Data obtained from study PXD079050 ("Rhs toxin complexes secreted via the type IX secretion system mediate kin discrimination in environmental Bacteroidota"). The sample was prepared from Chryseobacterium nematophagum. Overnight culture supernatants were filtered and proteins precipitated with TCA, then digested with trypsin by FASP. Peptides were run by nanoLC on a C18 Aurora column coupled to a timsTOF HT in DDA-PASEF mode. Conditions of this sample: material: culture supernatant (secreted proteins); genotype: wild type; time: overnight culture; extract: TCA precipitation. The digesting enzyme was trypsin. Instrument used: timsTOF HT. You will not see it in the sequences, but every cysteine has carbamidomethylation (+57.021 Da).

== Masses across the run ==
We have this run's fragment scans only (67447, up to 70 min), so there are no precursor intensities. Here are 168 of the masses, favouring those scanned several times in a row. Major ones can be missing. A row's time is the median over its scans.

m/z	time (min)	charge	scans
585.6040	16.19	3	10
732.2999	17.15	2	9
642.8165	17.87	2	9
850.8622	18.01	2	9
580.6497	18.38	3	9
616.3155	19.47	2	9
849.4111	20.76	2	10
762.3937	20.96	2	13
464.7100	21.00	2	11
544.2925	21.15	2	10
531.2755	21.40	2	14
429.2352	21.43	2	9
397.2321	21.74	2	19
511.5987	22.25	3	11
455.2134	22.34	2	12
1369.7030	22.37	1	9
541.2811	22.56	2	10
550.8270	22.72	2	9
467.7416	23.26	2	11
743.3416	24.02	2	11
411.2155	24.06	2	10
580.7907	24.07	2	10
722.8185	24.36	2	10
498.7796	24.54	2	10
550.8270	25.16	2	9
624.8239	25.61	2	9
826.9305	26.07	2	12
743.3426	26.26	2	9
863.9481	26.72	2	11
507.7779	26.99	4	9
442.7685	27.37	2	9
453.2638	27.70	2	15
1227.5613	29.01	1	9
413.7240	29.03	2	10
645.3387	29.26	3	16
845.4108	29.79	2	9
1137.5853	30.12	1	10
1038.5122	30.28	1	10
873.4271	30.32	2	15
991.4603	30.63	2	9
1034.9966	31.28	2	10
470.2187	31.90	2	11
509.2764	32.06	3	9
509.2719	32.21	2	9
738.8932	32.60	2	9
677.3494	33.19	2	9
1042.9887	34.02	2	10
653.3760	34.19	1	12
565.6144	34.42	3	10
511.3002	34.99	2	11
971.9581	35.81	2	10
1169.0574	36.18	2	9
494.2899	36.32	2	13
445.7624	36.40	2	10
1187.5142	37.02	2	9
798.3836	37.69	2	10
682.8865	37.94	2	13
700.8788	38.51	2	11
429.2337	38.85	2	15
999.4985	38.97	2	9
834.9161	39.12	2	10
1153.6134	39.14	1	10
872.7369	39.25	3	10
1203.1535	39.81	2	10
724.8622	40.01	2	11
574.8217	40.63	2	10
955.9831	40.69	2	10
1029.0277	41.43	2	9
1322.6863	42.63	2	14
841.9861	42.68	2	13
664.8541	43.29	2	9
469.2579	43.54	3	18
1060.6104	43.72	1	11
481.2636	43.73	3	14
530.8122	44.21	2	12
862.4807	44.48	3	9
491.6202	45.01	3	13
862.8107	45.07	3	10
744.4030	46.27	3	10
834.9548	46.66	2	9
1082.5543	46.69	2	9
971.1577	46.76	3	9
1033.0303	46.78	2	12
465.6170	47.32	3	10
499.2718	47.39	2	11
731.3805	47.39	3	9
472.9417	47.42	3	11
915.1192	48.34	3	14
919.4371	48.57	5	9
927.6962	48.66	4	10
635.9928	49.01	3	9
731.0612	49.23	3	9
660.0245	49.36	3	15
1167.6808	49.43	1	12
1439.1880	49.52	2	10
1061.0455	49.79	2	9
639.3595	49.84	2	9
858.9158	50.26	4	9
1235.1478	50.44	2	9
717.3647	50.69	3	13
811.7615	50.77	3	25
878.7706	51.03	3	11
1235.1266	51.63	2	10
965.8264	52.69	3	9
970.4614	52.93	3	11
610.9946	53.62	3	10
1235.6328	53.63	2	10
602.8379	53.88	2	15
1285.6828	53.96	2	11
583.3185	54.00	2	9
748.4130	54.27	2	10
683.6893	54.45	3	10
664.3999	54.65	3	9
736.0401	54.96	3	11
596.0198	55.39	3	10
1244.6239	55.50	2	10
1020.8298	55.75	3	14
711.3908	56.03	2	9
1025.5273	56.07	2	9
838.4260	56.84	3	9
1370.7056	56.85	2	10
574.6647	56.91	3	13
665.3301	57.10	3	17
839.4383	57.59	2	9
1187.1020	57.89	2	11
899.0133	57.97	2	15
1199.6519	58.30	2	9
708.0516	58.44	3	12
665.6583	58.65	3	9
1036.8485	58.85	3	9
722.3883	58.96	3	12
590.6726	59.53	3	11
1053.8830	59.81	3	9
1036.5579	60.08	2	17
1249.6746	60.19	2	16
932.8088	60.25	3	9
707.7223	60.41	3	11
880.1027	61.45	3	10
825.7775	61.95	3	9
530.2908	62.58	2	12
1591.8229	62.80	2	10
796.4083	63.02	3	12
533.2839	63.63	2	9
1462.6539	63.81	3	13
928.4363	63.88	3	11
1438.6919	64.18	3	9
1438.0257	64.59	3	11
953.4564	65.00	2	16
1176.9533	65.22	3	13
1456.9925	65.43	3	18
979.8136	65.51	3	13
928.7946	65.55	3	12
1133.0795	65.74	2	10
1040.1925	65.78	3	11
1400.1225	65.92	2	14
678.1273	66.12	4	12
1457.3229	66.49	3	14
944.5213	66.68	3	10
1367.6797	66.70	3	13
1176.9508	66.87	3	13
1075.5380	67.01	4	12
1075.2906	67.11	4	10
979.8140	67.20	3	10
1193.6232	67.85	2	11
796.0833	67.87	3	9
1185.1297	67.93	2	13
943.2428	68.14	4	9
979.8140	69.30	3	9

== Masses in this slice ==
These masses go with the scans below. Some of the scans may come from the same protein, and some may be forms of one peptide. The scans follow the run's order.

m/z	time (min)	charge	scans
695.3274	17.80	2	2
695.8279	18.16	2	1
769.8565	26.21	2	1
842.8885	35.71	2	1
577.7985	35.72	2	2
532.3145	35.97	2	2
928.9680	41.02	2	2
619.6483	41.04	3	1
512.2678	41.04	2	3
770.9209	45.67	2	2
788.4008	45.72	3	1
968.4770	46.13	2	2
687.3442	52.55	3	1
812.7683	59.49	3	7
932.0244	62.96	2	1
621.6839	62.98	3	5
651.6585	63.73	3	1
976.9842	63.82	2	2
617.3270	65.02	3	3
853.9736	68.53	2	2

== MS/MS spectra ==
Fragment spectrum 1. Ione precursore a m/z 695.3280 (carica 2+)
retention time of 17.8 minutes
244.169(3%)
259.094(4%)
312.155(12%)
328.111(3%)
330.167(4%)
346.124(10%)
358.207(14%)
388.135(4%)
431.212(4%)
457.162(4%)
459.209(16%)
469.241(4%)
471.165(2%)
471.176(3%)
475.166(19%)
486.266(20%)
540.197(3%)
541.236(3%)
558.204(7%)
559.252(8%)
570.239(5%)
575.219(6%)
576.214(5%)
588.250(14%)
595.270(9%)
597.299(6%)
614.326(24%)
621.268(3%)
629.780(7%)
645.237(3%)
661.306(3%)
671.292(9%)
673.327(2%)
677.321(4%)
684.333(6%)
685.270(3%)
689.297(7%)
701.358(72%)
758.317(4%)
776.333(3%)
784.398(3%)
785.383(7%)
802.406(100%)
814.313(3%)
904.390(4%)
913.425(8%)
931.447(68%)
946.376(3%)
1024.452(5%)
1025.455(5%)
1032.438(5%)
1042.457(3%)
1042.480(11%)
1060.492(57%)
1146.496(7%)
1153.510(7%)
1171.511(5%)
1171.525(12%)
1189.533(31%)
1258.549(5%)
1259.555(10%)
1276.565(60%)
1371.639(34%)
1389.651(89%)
Identified fragments:
244.169	y2
358.207	y3
486.266	y4
614.326	y5
701.358	y6
802.406	y7
931.447	y8
1060.492	y9
1189.533	y10
595.270	y10²⁺
1276.565	y11
330.167	b3
459.209	b4
588.250	b5
689.297	b6
776.333	b7
904.390	b8
1032.438	b9
1146.496	b10
469.241	y4-NH3
597.299	y5-NH3
684.333	y6-NH3
784.398	y7-H2O
785.383	y7-NH3
1042.480	y9-H2O
1171.525	y10-H2O
1258.549	y11-H2O
629.780	y11-H2O²⁺
312.155	b3-H2O
570.239	b5-H2O
671.292	b6-H2O
758.317	b7-H2O
431.212	a4
661.306	a6
1389.651	prec
259.094	EE internal
328.111	SEE-H2O internal
346.124	SEE internal
388.135	EEE internal
475.166	SEEE internal
Sequence: ISEEETSQQNPK [almost certain]

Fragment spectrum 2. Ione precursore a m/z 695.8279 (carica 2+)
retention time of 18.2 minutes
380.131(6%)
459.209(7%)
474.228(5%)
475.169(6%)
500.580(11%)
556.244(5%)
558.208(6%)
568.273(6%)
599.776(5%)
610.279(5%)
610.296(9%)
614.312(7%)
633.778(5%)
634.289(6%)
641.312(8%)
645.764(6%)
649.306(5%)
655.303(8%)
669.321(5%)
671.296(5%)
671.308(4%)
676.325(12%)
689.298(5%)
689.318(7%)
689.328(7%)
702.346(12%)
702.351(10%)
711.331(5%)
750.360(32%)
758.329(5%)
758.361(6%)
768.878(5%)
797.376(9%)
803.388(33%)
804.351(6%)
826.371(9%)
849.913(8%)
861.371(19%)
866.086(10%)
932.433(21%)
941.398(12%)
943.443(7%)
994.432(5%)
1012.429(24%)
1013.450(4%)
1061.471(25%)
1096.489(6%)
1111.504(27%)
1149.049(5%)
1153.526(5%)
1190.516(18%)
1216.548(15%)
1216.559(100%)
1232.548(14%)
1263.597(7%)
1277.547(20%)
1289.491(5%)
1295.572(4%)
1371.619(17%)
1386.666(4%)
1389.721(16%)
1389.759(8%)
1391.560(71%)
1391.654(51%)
Identified fragments:
702.346	y6
803.388	y7
932.433	y8
1061.471	y9
1190.516	y10
1277.547	y11
459.209	b4
689.298	b6
Sequence: ISEEETSQQ[+0.9840]NPK [about even]; or ISEEETSQ[+0.9840]QNPK [less likely]; or ISEEETSQQN[+0.9840]PK [less likely]

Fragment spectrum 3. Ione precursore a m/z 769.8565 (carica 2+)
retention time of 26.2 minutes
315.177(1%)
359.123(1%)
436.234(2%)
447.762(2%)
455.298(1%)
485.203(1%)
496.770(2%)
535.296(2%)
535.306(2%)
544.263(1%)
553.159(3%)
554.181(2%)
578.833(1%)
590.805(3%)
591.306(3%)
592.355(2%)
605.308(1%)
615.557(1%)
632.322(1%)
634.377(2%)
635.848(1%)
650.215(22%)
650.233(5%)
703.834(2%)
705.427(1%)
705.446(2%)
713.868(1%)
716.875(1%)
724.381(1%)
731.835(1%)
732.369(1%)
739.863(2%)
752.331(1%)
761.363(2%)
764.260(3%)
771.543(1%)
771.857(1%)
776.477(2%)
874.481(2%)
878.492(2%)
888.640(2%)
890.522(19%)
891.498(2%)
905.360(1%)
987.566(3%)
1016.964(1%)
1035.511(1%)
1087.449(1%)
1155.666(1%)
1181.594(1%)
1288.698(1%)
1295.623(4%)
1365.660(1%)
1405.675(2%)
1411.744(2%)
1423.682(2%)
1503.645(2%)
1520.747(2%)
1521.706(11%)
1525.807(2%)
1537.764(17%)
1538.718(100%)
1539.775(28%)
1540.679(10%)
Identified fragments:
436.234	y3
535.296	y4
634.377	y5
496.770	y8²⁺
590.805	y10²⁺
1295.623	y11
1423.682	y12
359.123	b3
905.360	b8
1405.675	y12-H2O
703.834	y12-NH3²⁺
761.363	prec-NH3²⁺
1538.718	prec
591.306	y10²⁺ M+1
Sequence: DQDSTDDKVVFNR [highly likely]

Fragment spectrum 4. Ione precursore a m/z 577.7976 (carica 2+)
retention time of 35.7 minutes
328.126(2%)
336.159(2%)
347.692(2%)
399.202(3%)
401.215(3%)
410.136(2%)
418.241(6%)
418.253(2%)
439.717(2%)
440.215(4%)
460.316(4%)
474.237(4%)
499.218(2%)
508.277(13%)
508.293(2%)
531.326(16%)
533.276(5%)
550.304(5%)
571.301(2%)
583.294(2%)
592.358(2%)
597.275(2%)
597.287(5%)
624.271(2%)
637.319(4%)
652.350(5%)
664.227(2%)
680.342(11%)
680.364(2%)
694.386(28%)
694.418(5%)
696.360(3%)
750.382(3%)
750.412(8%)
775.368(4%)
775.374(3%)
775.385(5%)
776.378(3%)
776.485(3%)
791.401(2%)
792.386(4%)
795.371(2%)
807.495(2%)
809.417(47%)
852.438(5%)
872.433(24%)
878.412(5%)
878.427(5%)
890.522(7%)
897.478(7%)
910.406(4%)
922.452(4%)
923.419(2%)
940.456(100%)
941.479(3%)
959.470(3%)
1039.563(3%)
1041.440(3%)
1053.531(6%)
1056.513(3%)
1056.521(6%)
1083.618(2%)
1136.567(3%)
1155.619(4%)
Identified fragments:
418.241	y3
531.326	y4
694.386	y5
809.417	y6
940.456	y7
1053.531	y8
624.271	b5
401.215	y3-NH3
791.401	y6-H2O
792.386	y6-NH3
922.452	y7-H2O
923.419	y7-NH3
410.136	MDY internal
Sequence: TIMDYIKDR [almost certain]
Apparently also in the isolation window: VKVQHIANPPADGSSIAYTLVK, 4+, precursor 577.82. Ions: y4 460.316, b5 592.358, y6 694.418, y7 807.495, b8 890.522

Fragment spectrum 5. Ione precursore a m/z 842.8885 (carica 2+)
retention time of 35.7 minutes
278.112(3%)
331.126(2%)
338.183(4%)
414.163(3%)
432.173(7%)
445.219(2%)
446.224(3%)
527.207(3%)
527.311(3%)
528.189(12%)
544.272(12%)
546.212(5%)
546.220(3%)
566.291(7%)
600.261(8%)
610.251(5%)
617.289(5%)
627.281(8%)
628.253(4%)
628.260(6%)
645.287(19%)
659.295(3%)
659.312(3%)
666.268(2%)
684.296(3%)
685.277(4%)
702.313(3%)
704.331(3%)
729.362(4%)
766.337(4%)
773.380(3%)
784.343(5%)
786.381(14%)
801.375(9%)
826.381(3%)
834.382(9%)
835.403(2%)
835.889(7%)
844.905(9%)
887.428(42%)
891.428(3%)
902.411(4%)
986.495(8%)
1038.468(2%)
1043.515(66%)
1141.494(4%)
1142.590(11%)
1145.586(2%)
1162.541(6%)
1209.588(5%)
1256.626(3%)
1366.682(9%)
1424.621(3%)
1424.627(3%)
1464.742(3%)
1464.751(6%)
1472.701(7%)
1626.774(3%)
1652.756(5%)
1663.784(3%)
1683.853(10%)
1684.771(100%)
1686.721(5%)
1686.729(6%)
Identified fragments:
544.272	y5
659.295	y6
704.331	y12²⁺
278.112	b2
1141.494	b9
1424.621	b12
Sequence: YNLDMNFKDPADNK [highly likely]

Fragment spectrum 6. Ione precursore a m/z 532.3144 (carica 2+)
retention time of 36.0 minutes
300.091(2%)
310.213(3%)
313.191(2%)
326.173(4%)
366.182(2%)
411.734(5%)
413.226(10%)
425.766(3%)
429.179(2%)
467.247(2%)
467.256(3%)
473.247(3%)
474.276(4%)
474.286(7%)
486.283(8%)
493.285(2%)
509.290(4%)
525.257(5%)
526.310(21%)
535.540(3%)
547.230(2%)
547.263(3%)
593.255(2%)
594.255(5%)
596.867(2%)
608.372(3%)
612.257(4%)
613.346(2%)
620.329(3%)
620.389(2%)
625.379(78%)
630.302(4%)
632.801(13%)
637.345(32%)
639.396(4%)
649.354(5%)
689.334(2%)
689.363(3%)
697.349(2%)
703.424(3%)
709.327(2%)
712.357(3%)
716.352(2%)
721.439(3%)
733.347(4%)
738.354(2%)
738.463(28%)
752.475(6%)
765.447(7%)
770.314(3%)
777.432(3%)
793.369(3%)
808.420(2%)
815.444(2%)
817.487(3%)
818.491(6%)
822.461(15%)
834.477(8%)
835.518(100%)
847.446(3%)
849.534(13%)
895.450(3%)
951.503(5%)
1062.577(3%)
Identified fragments:
413.226	y3
526.310	y4
625.379	y5
313.191	y5²⁺
738.463	y6
835.518	y7
326.173	b3
721.439	y6-NH3
818.491	y7-NH3
310.213	PIV internal
Sequence: DLPIVIHTR [almost certain]
Apparently also in the isolation window: IYDESGKLVLSAPLNIHKK, 4+, precursor 532.06. Ions: y5 639.396, y6 752.475, b7 793.369, y7 849.534

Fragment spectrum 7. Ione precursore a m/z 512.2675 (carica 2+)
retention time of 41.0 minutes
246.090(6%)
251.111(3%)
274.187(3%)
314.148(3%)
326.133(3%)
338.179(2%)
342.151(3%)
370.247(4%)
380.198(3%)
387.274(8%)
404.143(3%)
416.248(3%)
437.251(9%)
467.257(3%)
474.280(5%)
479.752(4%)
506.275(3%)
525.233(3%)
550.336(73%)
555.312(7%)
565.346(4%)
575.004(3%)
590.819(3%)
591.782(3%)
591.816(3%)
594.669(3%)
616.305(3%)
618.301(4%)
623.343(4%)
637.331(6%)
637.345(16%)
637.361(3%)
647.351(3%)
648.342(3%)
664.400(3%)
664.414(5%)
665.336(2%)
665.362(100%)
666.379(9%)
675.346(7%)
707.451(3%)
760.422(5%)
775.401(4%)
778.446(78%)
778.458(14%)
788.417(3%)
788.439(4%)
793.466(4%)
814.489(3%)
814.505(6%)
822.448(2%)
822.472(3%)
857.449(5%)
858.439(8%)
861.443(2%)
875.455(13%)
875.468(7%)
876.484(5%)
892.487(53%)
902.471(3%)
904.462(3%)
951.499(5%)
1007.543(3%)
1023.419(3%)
Identified fragments:
274.187	y2
387.274	y3
550.336	y4
665.362	y5
778.446	y6
892.487	y7
246.090	b2
370.247	y3-NH3
647.351	y5-H2O
648.342	y5-NH3
875.468	y7-NH3
342.151	b3-NH3
Sequence: MNIDYLVR [almost certain]

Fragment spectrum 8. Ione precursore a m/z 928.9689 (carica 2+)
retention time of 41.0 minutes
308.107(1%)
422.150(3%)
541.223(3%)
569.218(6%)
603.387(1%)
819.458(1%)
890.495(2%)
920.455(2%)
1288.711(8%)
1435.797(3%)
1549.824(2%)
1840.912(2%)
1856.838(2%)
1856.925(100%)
Identified fragments:
603.387	y5
819.458	y7
890.495	y8
1288.711	y12
1549.824	y14
308.107	b2
422.150	b3
569.218	b4
541.223	a4
920.455	prec-NH3²⁺
1856.925	prec
Sequence: CFNFPTSIATDKNITK [highly likely]

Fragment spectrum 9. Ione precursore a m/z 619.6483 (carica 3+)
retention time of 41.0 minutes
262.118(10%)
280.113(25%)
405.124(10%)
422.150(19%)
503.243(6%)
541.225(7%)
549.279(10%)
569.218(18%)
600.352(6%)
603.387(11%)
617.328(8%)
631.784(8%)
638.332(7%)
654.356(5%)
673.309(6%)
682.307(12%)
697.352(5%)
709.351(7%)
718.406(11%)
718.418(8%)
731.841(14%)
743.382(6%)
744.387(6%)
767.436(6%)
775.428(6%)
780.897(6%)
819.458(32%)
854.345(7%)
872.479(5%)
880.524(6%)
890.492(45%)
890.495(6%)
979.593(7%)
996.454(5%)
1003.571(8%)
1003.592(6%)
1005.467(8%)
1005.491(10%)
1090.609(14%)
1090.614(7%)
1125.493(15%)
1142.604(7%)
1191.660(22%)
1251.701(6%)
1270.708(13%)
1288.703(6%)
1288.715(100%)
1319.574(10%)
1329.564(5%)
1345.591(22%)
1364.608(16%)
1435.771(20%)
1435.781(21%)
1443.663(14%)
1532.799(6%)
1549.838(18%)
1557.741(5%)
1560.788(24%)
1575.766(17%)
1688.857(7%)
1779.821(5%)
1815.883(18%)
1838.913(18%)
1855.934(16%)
The same neutral mass as scan 8, in a different charge state and at about the same time. The peaks in common include that scan's b3, b4, y5, y7, y8, y12 and y14.
Identified fragments:
603.387	y5
718.406	y6
819.458	y7
890.495	y8
1003.571	y9
1090.609	y10
1191.660	y11
1288.715	y12
1435.781	y13
1549.838	y14
422.150	b3
569.218	b4
854.345	b7
872.479	y8-H2O
1270.708	y12-H2O
1532.799	y14-NH3
405.124	b3-NH3
280.113	a2
541.225	a4
262.118	FN internal
Sequence: CFNFPTSIATDKNITK [almost certain]

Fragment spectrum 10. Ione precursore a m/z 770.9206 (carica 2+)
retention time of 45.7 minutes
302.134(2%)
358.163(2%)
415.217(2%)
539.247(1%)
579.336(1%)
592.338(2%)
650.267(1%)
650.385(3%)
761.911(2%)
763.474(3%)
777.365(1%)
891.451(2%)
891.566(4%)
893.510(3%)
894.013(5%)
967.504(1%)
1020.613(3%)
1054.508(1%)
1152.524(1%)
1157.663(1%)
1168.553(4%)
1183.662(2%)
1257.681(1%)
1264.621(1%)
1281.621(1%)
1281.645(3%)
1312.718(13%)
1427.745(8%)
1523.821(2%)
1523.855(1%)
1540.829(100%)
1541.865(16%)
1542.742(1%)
Identified fragments:
650.385	y5
763.474	y6
891.566	y7
1020.613	y8
1183.662	y9
592.338	y9²⁺
1312.718	y10
1427.745	y11
358.163	b3
650.267	b5
891.451	b7
1054.508	b8
1168.553	b9
1281.645	b10
1264.621	b10-NH3
761.911	prec-H2O²⁺
1540.829	prec
Sequence: IDEYEKIYNILK [almost certain]

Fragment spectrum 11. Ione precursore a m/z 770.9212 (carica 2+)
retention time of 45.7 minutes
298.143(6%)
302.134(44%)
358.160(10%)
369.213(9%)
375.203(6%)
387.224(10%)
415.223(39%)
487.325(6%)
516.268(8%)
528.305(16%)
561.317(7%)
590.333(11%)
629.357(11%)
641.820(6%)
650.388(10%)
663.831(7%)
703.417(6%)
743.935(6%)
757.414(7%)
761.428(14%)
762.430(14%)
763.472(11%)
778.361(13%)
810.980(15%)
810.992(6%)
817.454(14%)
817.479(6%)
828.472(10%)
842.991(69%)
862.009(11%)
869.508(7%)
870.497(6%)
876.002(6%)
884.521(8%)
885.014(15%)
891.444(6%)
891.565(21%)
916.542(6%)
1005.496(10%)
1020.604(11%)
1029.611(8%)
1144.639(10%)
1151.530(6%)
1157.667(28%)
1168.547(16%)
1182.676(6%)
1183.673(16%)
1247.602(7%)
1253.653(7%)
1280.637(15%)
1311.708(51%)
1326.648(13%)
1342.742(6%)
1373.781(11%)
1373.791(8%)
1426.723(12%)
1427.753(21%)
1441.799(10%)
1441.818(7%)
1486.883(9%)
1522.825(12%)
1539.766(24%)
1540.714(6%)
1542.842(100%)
Same precursor as scan 10 and at about the same time. The peaks in common include that scan's b7, b9, y5, y6, y7, y8, y9 and y11.
Identified fragments:
487.325	y4
650.388	y5
763.472	y6
891.565	y7
1020.604	y8
1183.673	y9
1427.753	y11
358.160	b3
778.361	b6
891.444	b7
1168.547	b9
1151.530	b9-NH3
Sequence: IDEYEKIYNILK [almost certain]

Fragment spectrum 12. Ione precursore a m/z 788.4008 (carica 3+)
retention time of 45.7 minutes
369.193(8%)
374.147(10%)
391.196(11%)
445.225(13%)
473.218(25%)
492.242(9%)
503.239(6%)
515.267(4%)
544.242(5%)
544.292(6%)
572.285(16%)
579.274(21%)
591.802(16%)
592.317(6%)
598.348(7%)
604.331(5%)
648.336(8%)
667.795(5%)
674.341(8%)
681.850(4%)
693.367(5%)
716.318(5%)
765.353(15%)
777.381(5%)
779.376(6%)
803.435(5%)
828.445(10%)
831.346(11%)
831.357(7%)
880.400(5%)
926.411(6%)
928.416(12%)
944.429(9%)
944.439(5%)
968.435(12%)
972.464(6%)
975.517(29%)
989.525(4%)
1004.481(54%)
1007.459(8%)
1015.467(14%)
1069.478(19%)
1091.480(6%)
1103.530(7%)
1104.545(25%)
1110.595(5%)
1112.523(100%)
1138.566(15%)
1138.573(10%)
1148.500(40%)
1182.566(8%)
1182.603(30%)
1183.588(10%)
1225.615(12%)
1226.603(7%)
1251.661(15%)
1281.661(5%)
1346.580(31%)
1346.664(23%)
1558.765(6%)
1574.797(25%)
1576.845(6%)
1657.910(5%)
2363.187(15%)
Identified fragments:
716.318	y6
831.346	y7
944.429	y8
1015.467	y9
1112.523	y10
598.348	b6
828.445	b8
975.517	b9
1138.573	b10
1251.661	b11
926.411	y8-H2O
Sequence: ALDKGITEFYLPAIDSESHEK [highly likely]

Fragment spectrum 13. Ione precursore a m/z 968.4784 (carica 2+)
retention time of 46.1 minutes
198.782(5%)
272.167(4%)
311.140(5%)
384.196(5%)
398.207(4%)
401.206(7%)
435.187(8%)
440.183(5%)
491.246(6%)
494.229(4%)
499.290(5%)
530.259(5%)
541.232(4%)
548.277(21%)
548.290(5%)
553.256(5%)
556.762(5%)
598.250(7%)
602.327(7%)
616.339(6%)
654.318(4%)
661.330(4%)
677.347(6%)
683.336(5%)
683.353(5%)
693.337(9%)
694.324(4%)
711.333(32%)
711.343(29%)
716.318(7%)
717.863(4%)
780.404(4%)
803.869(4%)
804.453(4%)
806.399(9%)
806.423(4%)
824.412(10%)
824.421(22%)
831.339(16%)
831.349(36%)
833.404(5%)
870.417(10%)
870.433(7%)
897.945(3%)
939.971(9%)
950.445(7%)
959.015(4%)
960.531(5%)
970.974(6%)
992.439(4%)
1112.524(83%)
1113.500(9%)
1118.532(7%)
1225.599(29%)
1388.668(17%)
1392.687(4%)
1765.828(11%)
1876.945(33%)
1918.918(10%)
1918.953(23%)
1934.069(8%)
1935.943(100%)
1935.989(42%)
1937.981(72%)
Relative to scan 12, this peptide measures about 427.24 Da lighter. Shared peaks include scan 12's y6, y7 and y10. Shifted by that mass: scan 12's b8 to 401.206 (b4 here), b9 to 548.277 (b5 here), b10 to 711.333 (b6 here), b11 to 824.421 (b7 here).
Identified fragments:
716.318	y6
831.349	y7
1112.524	y10
556.762	y10²⁺
1225.599	y11
1388.668	y12
1765.828	y15
939.971	y16²⁺
401.206	b4
548.277	b5
711.333	b6
824.421	b7
530.259	b5-H2O
693.337	b6-H2O
806.399	b7-H2O
683.336	a6
1935.943	prec
440.183	EFY internal
541.232	TEFY internal
Sequence: GITEFYLPAIDSESHEK [almost certain]

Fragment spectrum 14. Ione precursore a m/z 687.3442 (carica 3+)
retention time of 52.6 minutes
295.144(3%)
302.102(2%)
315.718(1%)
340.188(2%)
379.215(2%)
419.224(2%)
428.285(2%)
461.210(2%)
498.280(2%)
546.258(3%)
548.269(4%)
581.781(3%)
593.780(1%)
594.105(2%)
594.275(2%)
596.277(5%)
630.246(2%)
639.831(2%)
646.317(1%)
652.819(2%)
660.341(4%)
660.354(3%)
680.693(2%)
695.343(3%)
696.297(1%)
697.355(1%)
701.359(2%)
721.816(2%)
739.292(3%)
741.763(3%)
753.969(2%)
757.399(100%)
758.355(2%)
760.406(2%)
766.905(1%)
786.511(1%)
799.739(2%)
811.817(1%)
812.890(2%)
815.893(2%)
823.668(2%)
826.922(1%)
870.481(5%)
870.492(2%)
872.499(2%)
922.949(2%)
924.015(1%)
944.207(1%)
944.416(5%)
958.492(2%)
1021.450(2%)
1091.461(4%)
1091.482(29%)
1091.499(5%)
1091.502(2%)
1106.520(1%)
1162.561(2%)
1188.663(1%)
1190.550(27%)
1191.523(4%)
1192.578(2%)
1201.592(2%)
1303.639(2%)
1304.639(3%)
Identified fragments:
660.341	y5
757.399	y6
870.481	y7
295.144	b2
1091.482	b10
1190.550	b11
1303.639	b12
340.188	PLE internal
1304.639	b12 M+1
Sequence: FFISHGTDDAVIPLEWGR [highly likely]

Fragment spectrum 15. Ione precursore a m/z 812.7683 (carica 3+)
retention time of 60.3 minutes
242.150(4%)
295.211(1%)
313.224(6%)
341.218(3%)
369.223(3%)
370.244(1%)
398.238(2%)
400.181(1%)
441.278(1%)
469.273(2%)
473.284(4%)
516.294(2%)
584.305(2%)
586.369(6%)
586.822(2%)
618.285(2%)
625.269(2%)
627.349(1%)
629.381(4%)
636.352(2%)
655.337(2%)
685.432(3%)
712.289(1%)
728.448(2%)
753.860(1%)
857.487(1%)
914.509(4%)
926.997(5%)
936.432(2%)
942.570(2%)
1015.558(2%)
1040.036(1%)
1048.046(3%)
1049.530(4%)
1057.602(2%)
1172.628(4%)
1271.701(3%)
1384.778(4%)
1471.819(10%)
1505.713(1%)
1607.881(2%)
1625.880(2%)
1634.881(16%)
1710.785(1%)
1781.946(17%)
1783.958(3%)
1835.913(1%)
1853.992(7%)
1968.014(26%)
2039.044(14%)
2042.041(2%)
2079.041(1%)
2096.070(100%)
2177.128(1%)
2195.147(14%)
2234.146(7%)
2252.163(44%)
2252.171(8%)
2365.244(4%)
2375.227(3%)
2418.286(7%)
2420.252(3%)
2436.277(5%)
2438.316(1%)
Identified fragments: no assignments
Sequence: unassigned
Some peaks fit a peptide that may have been co-isolated: ALGVGADAFYSLVDNEKVIIQGR, 3+, precursor 812.44. Ions: b3 242.150, b4 341.218, b5 398.238, y4 473.284, b7 584.305, y5 586.369, b8 655.337, y6 685.432, y8 942.570

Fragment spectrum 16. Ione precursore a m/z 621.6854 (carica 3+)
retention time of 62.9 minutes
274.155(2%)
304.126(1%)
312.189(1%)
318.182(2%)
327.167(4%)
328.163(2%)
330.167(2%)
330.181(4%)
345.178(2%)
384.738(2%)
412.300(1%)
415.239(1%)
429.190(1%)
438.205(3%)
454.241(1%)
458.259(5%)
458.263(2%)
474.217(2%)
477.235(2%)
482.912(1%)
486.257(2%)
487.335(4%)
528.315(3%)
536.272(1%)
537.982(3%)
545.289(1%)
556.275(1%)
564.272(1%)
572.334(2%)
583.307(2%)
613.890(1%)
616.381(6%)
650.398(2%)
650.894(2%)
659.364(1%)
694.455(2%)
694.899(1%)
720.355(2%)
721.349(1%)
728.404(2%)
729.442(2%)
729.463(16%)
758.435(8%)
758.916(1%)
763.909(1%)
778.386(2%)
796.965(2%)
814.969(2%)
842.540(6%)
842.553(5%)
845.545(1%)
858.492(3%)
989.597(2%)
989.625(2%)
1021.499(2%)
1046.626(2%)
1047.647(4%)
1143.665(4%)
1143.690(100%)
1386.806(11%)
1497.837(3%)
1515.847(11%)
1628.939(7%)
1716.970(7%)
Identified fragments:
487.335	y4
616.381	y5
729.463	y6
842.540	y7
989.625	y8
1046.626	y9
1143.690	y10
650.398	y12²⁺
1386.806	y13
1515.847	y14
758.435	y14²⁺
1628.939	y15
814.969	y15²⁺
858.492	y16²⁺
477.235	b4
564.272	b5
720.355	b7
1021.499	b10
1497.837	y14-H2O
330.181	b3-H2O
536.272	a5
318.182	GFI internal
330.167	SLE internal
528.315	PGFIL internal
650.894	y12²⁺ M+1
Sequence: FSLESGVPGFILEAIKR [almost certain]

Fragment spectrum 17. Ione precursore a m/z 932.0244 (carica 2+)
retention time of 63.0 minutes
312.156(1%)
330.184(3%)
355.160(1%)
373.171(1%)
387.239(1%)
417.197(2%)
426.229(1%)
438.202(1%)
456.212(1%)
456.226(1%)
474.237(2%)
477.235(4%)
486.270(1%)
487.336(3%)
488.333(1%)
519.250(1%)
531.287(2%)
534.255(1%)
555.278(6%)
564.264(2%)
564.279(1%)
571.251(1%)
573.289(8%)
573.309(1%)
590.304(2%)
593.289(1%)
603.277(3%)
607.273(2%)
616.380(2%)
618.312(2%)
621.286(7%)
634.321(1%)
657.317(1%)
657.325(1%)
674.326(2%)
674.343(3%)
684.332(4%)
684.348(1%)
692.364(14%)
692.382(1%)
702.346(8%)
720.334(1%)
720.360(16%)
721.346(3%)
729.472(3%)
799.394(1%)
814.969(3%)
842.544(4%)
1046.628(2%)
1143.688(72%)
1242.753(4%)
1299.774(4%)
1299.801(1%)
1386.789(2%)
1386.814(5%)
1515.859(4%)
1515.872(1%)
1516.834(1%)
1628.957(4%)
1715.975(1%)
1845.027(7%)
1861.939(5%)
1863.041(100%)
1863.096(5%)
The same neutral mass as scan 16, at another charge and at about the same time. Shared peaks include that scan's y6, y7, y9, y10, y13, y14, y15 and y15²⁺.
Identified fragments:
487.336	y4
616.380	y5
729.472	y6
842.544	y7
1046.628	y9
1143.688	y10
1242.753	y11
1299.774	y12
1386.814	y13
1515.859	y14
1628.957	y15
814.969	y15²⁺
1715.975	y16
477.235	b4
564.264	b5
621.286	b6
720.360	b7
330.184	b3-H2O
603.277	b6-H2O
702.346	b7-H2O
799.394	b8-H2O
692.364	a7
1863.041	prec
373.171	ESGV internal
417.197	SLES internal
Sequence: FSLESGVPGFILEAIKR [almost certain]

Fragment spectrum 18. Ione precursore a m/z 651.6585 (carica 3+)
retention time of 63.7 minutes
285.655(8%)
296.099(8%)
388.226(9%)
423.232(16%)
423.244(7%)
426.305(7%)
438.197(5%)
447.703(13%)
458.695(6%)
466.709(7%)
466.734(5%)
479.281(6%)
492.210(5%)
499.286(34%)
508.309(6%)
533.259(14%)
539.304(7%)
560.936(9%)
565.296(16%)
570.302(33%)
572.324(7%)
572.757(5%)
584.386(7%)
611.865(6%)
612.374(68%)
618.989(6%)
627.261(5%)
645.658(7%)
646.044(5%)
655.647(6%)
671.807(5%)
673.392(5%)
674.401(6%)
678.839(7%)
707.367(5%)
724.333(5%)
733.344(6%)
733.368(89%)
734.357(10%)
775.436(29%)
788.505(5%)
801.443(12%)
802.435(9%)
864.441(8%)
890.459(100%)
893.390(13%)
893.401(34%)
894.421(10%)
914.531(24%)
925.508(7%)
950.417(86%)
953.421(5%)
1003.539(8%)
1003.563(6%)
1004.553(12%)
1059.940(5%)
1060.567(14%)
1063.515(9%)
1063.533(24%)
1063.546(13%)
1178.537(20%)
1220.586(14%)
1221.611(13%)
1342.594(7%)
Identified fragments:
423.232	y3
570.302	y4
285.655	y4²⁺
733.368	y5
893.401	y6
950.417	y7
1063.515	y8
1178.537	y9
499.286	b5
612.374	b6
775.436	b7
388.226	b7²⁺
890.459	b8
1003.539	b9
1060.567	b10
1220.586	b11
438.197	y6-H2O²⁺
466.709	y7-H2O²⁺
645.658	prec-H2O³⁺
Sequence: KAADLLYDLGCYFTFR [almost certain]

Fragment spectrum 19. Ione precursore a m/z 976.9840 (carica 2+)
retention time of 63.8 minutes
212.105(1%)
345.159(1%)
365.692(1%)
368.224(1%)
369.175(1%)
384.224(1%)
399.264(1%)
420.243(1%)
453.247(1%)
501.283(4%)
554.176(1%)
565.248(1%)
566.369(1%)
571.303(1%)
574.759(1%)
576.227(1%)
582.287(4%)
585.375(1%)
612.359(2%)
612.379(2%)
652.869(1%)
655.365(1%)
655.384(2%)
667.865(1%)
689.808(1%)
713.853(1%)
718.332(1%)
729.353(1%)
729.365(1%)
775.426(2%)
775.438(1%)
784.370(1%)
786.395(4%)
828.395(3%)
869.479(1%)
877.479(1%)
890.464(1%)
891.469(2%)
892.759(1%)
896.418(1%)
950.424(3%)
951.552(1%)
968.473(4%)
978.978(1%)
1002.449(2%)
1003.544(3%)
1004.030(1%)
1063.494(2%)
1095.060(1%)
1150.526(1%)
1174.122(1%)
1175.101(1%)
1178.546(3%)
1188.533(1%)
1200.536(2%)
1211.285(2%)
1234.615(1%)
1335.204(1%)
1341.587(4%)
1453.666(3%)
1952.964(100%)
The same neutral mass as scan 18, at another charge and at about the same time. The peaks in common include that scan's b6, b7, b8, b9, y7, y8 and y9.
Identified fragments:
950.424	y7
1063.494	y8
1178.546	y9
1341.587	y10
784.370	y12²⁺
612.379	b6
775.438	b7
890.464	b8
1003.544	b9
369.175	b4-NH3
968.473	prec-NH3²⁺
1952.964	prec
Sequence: KAADLLYDLGCYFTFR [highly likely]

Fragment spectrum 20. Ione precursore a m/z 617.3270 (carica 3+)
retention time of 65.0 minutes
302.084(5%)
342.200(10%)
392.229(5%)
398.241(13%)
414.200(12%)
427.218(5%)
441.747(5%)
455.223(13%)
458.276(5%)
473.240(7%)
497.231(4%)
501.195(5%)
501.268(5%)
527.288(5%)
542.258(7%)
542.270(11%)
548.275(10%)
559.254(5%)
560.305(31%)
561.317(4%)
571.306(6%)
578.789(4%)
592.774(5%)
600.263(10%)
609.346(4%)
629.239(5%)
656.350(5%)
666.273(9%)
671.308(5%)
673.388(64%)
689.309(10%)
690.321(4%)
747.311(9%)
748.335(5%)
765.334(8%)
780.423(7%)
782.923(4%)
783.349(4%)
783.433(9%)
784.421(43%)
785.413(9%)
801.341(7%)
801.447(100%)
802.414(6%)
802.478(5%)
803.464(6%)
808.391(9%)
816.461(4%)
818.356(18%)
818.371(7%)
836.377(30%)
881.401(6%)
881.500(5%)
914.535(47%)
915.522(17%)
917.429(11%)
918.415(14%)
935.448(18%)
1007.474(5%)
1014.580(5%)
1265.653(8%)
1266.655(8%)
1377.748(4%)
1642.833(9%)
Identified fragments:
560.305	y5
673.388	y6
801.447	y7
914.535	y8
782.923	y14²⁺
473.240	b5
689.309	b7
836.377	b8
935.448	b9
656.350	y6-NH3
783.433	y7-H2O
784.421	y7-NH3
392.229	y7-H2O²⁺
455.223	b5-H2O
671.308	b7-H2O
818.371	b8-H2O
917.429	b9-H2O
918.415	b9-NH3
414.200	LDNA internal
Sequence: AVNTSTDFVIQLDNAIK via the M+1 peak [highly likely]

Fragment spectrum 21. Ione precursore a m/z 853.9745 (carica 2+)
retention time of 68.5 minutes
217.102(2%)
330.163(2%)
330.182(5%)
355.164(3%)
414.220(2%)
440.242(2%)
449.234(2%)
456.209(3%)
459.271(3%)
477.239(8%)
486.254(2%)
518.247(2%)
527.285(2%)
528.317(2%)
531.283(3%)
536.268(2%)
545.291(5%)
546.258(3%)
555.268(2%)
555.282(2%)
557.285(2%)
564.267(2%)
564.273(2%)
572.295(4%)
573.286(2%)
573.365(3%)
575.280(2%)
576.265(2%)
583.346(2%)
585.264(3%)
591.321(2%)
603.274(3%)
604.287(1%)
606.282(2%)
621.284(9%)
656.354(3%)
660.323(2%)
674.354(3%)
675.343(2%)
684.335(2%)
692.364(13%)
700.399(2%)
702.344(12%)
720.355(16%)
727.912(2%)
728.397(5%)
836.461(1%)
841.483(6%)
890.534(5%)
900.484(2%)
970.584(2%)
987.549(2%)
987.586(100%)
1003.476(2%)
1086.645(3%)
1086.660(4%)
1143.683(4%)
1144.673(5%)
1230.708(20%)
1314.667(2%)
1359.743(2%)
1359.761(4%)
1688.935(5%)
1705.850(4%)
Against scan 17, the neutral mass is about 156.10 Da lighter. Recurring here: scan 17's b4, b5, b6 and b7. Shifted by that mass: scan 17's y6 to 573.365 (y5 here), y9 to 890.534 (y8 here), y10 to 987.586 (y9 here), y11 to 1086.660 (y10 here), y12 to 1143.683 (y11 here).
Identified fragments:
573.365	y5
890.534	y8
987.586	y9
1086.660	y10
1143.683	y11
1230.708	y12
1359.743	y13
477.239	b4
564.267	b5
621.284	b6
720.355	b7
727.912	y14-H2O²⁺
728.397	y14-NH3²⁺
330.182	b3-H2O
546.258	b5-H2O
603.274	b6-H2O
702.344	b7-H2O
1003.476	b10-H2O
536.268	a5
692.364	a7
528.317	PGFIL internal
Sequence: FSLESGVPGFILEAIK [highly likely]

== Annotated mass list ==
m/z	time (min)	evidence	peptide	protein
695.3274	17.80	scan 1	ISEEETSQQNPK	Uncharacterized protein (A0A3M7L8V0)
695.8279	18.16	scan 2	ISEEETSQQ[+0.9840]NPK (site uncertain)	Uncharacterized protein (A0A3M7L8V0)
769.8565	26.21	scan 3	DQDSTDDKVVFNR	Glutamine--tRNA ligase (A0A3M7LD86)
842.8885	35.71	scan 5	YNLDMNFKDPADNK	Uncharacterized protein (A0A3M7L8V0)
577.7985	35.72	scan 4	TIMDYIKDR	Uncharacterized protein (A0A3M7L8V0)
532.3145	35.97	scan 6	DLPIVIHTR	TatD family deoxyribonuclease (A0A3M7L7U0)
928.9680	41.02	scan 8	CFNFPTSIATDKNITK	Uncharacterized protein (A0A3M7L8V0)
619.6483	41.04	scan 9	CFNFPTSIATDKNITK	Uncharacterized protein (A0A3M7L8V0)
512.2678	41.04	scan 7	MNIDYLVR	Phospholipase (A0A3M7LBD1)
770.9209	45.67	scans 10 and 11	IDEYEKIYNILK	Uncharacterized protein (A0A3M7L8V0)
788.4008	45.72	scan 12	ALDKGITEFYLPAIDSESHEK	TatD family deoxyribonuclease (A0A3M7L7U0)
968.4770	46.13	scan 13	GITEFYLPAIDSESHEK	TatD family deoxyribonuclease (A0A3M7L7U0)
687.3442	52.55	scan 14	FFISHGTDDAVIPLEWGR	Phospholipase (A0A3M7LBD1)
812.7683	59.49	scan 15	unassigned	-
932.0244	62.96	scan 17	FSLESGVPGFILEAIKR	Uncharacterized protein (A0A3M7L8V0)
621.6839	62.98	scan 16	FSLESGVPGFILEAIKR	Uncharacterized protein (A0A3M7L8V0)
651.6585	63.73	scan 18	KAADLLYDLGCYFTFR	Phospholipase (A0A3M7LBD1)
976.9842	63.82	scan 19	KAADLLYDLGCYFTFR	Phospholipase (A0A3M7LBD1)
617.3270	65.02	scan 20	AVNTSTDFVIQLDNAIK via the M+1 peak	T9SS C-terminal target domain-containing protein (A0A3M7LCL1)
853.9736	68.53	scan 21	FSLESGVPGFILEAIK	Uncharacterized protein (A0A3M7L8V0)

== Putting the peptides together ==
- Scans 1, 2, 4, 5, 8, 9, 10, 11, 16, 17 and 21: 7 peptides of Uncharacterized protein (D1632_05800, A0A3M7L8V0). These scans cover residues 28-39, 108-163 and 178-189 of its 199 residues.
- Scans 6, 12 and 13: 3 peptides of TatD family deoxyribonuclease (D1632_14710, A0A3M7L7U0). These scans cover residues 24-44 and 123-131 of its 257 residues.
- Scans 7, 14, 18 and 19: 3 peptides of Phospholipase (D1632_14370, A0A3M7LBD1). These scans cover residues 1-8 and 157-190 of its 212 residues.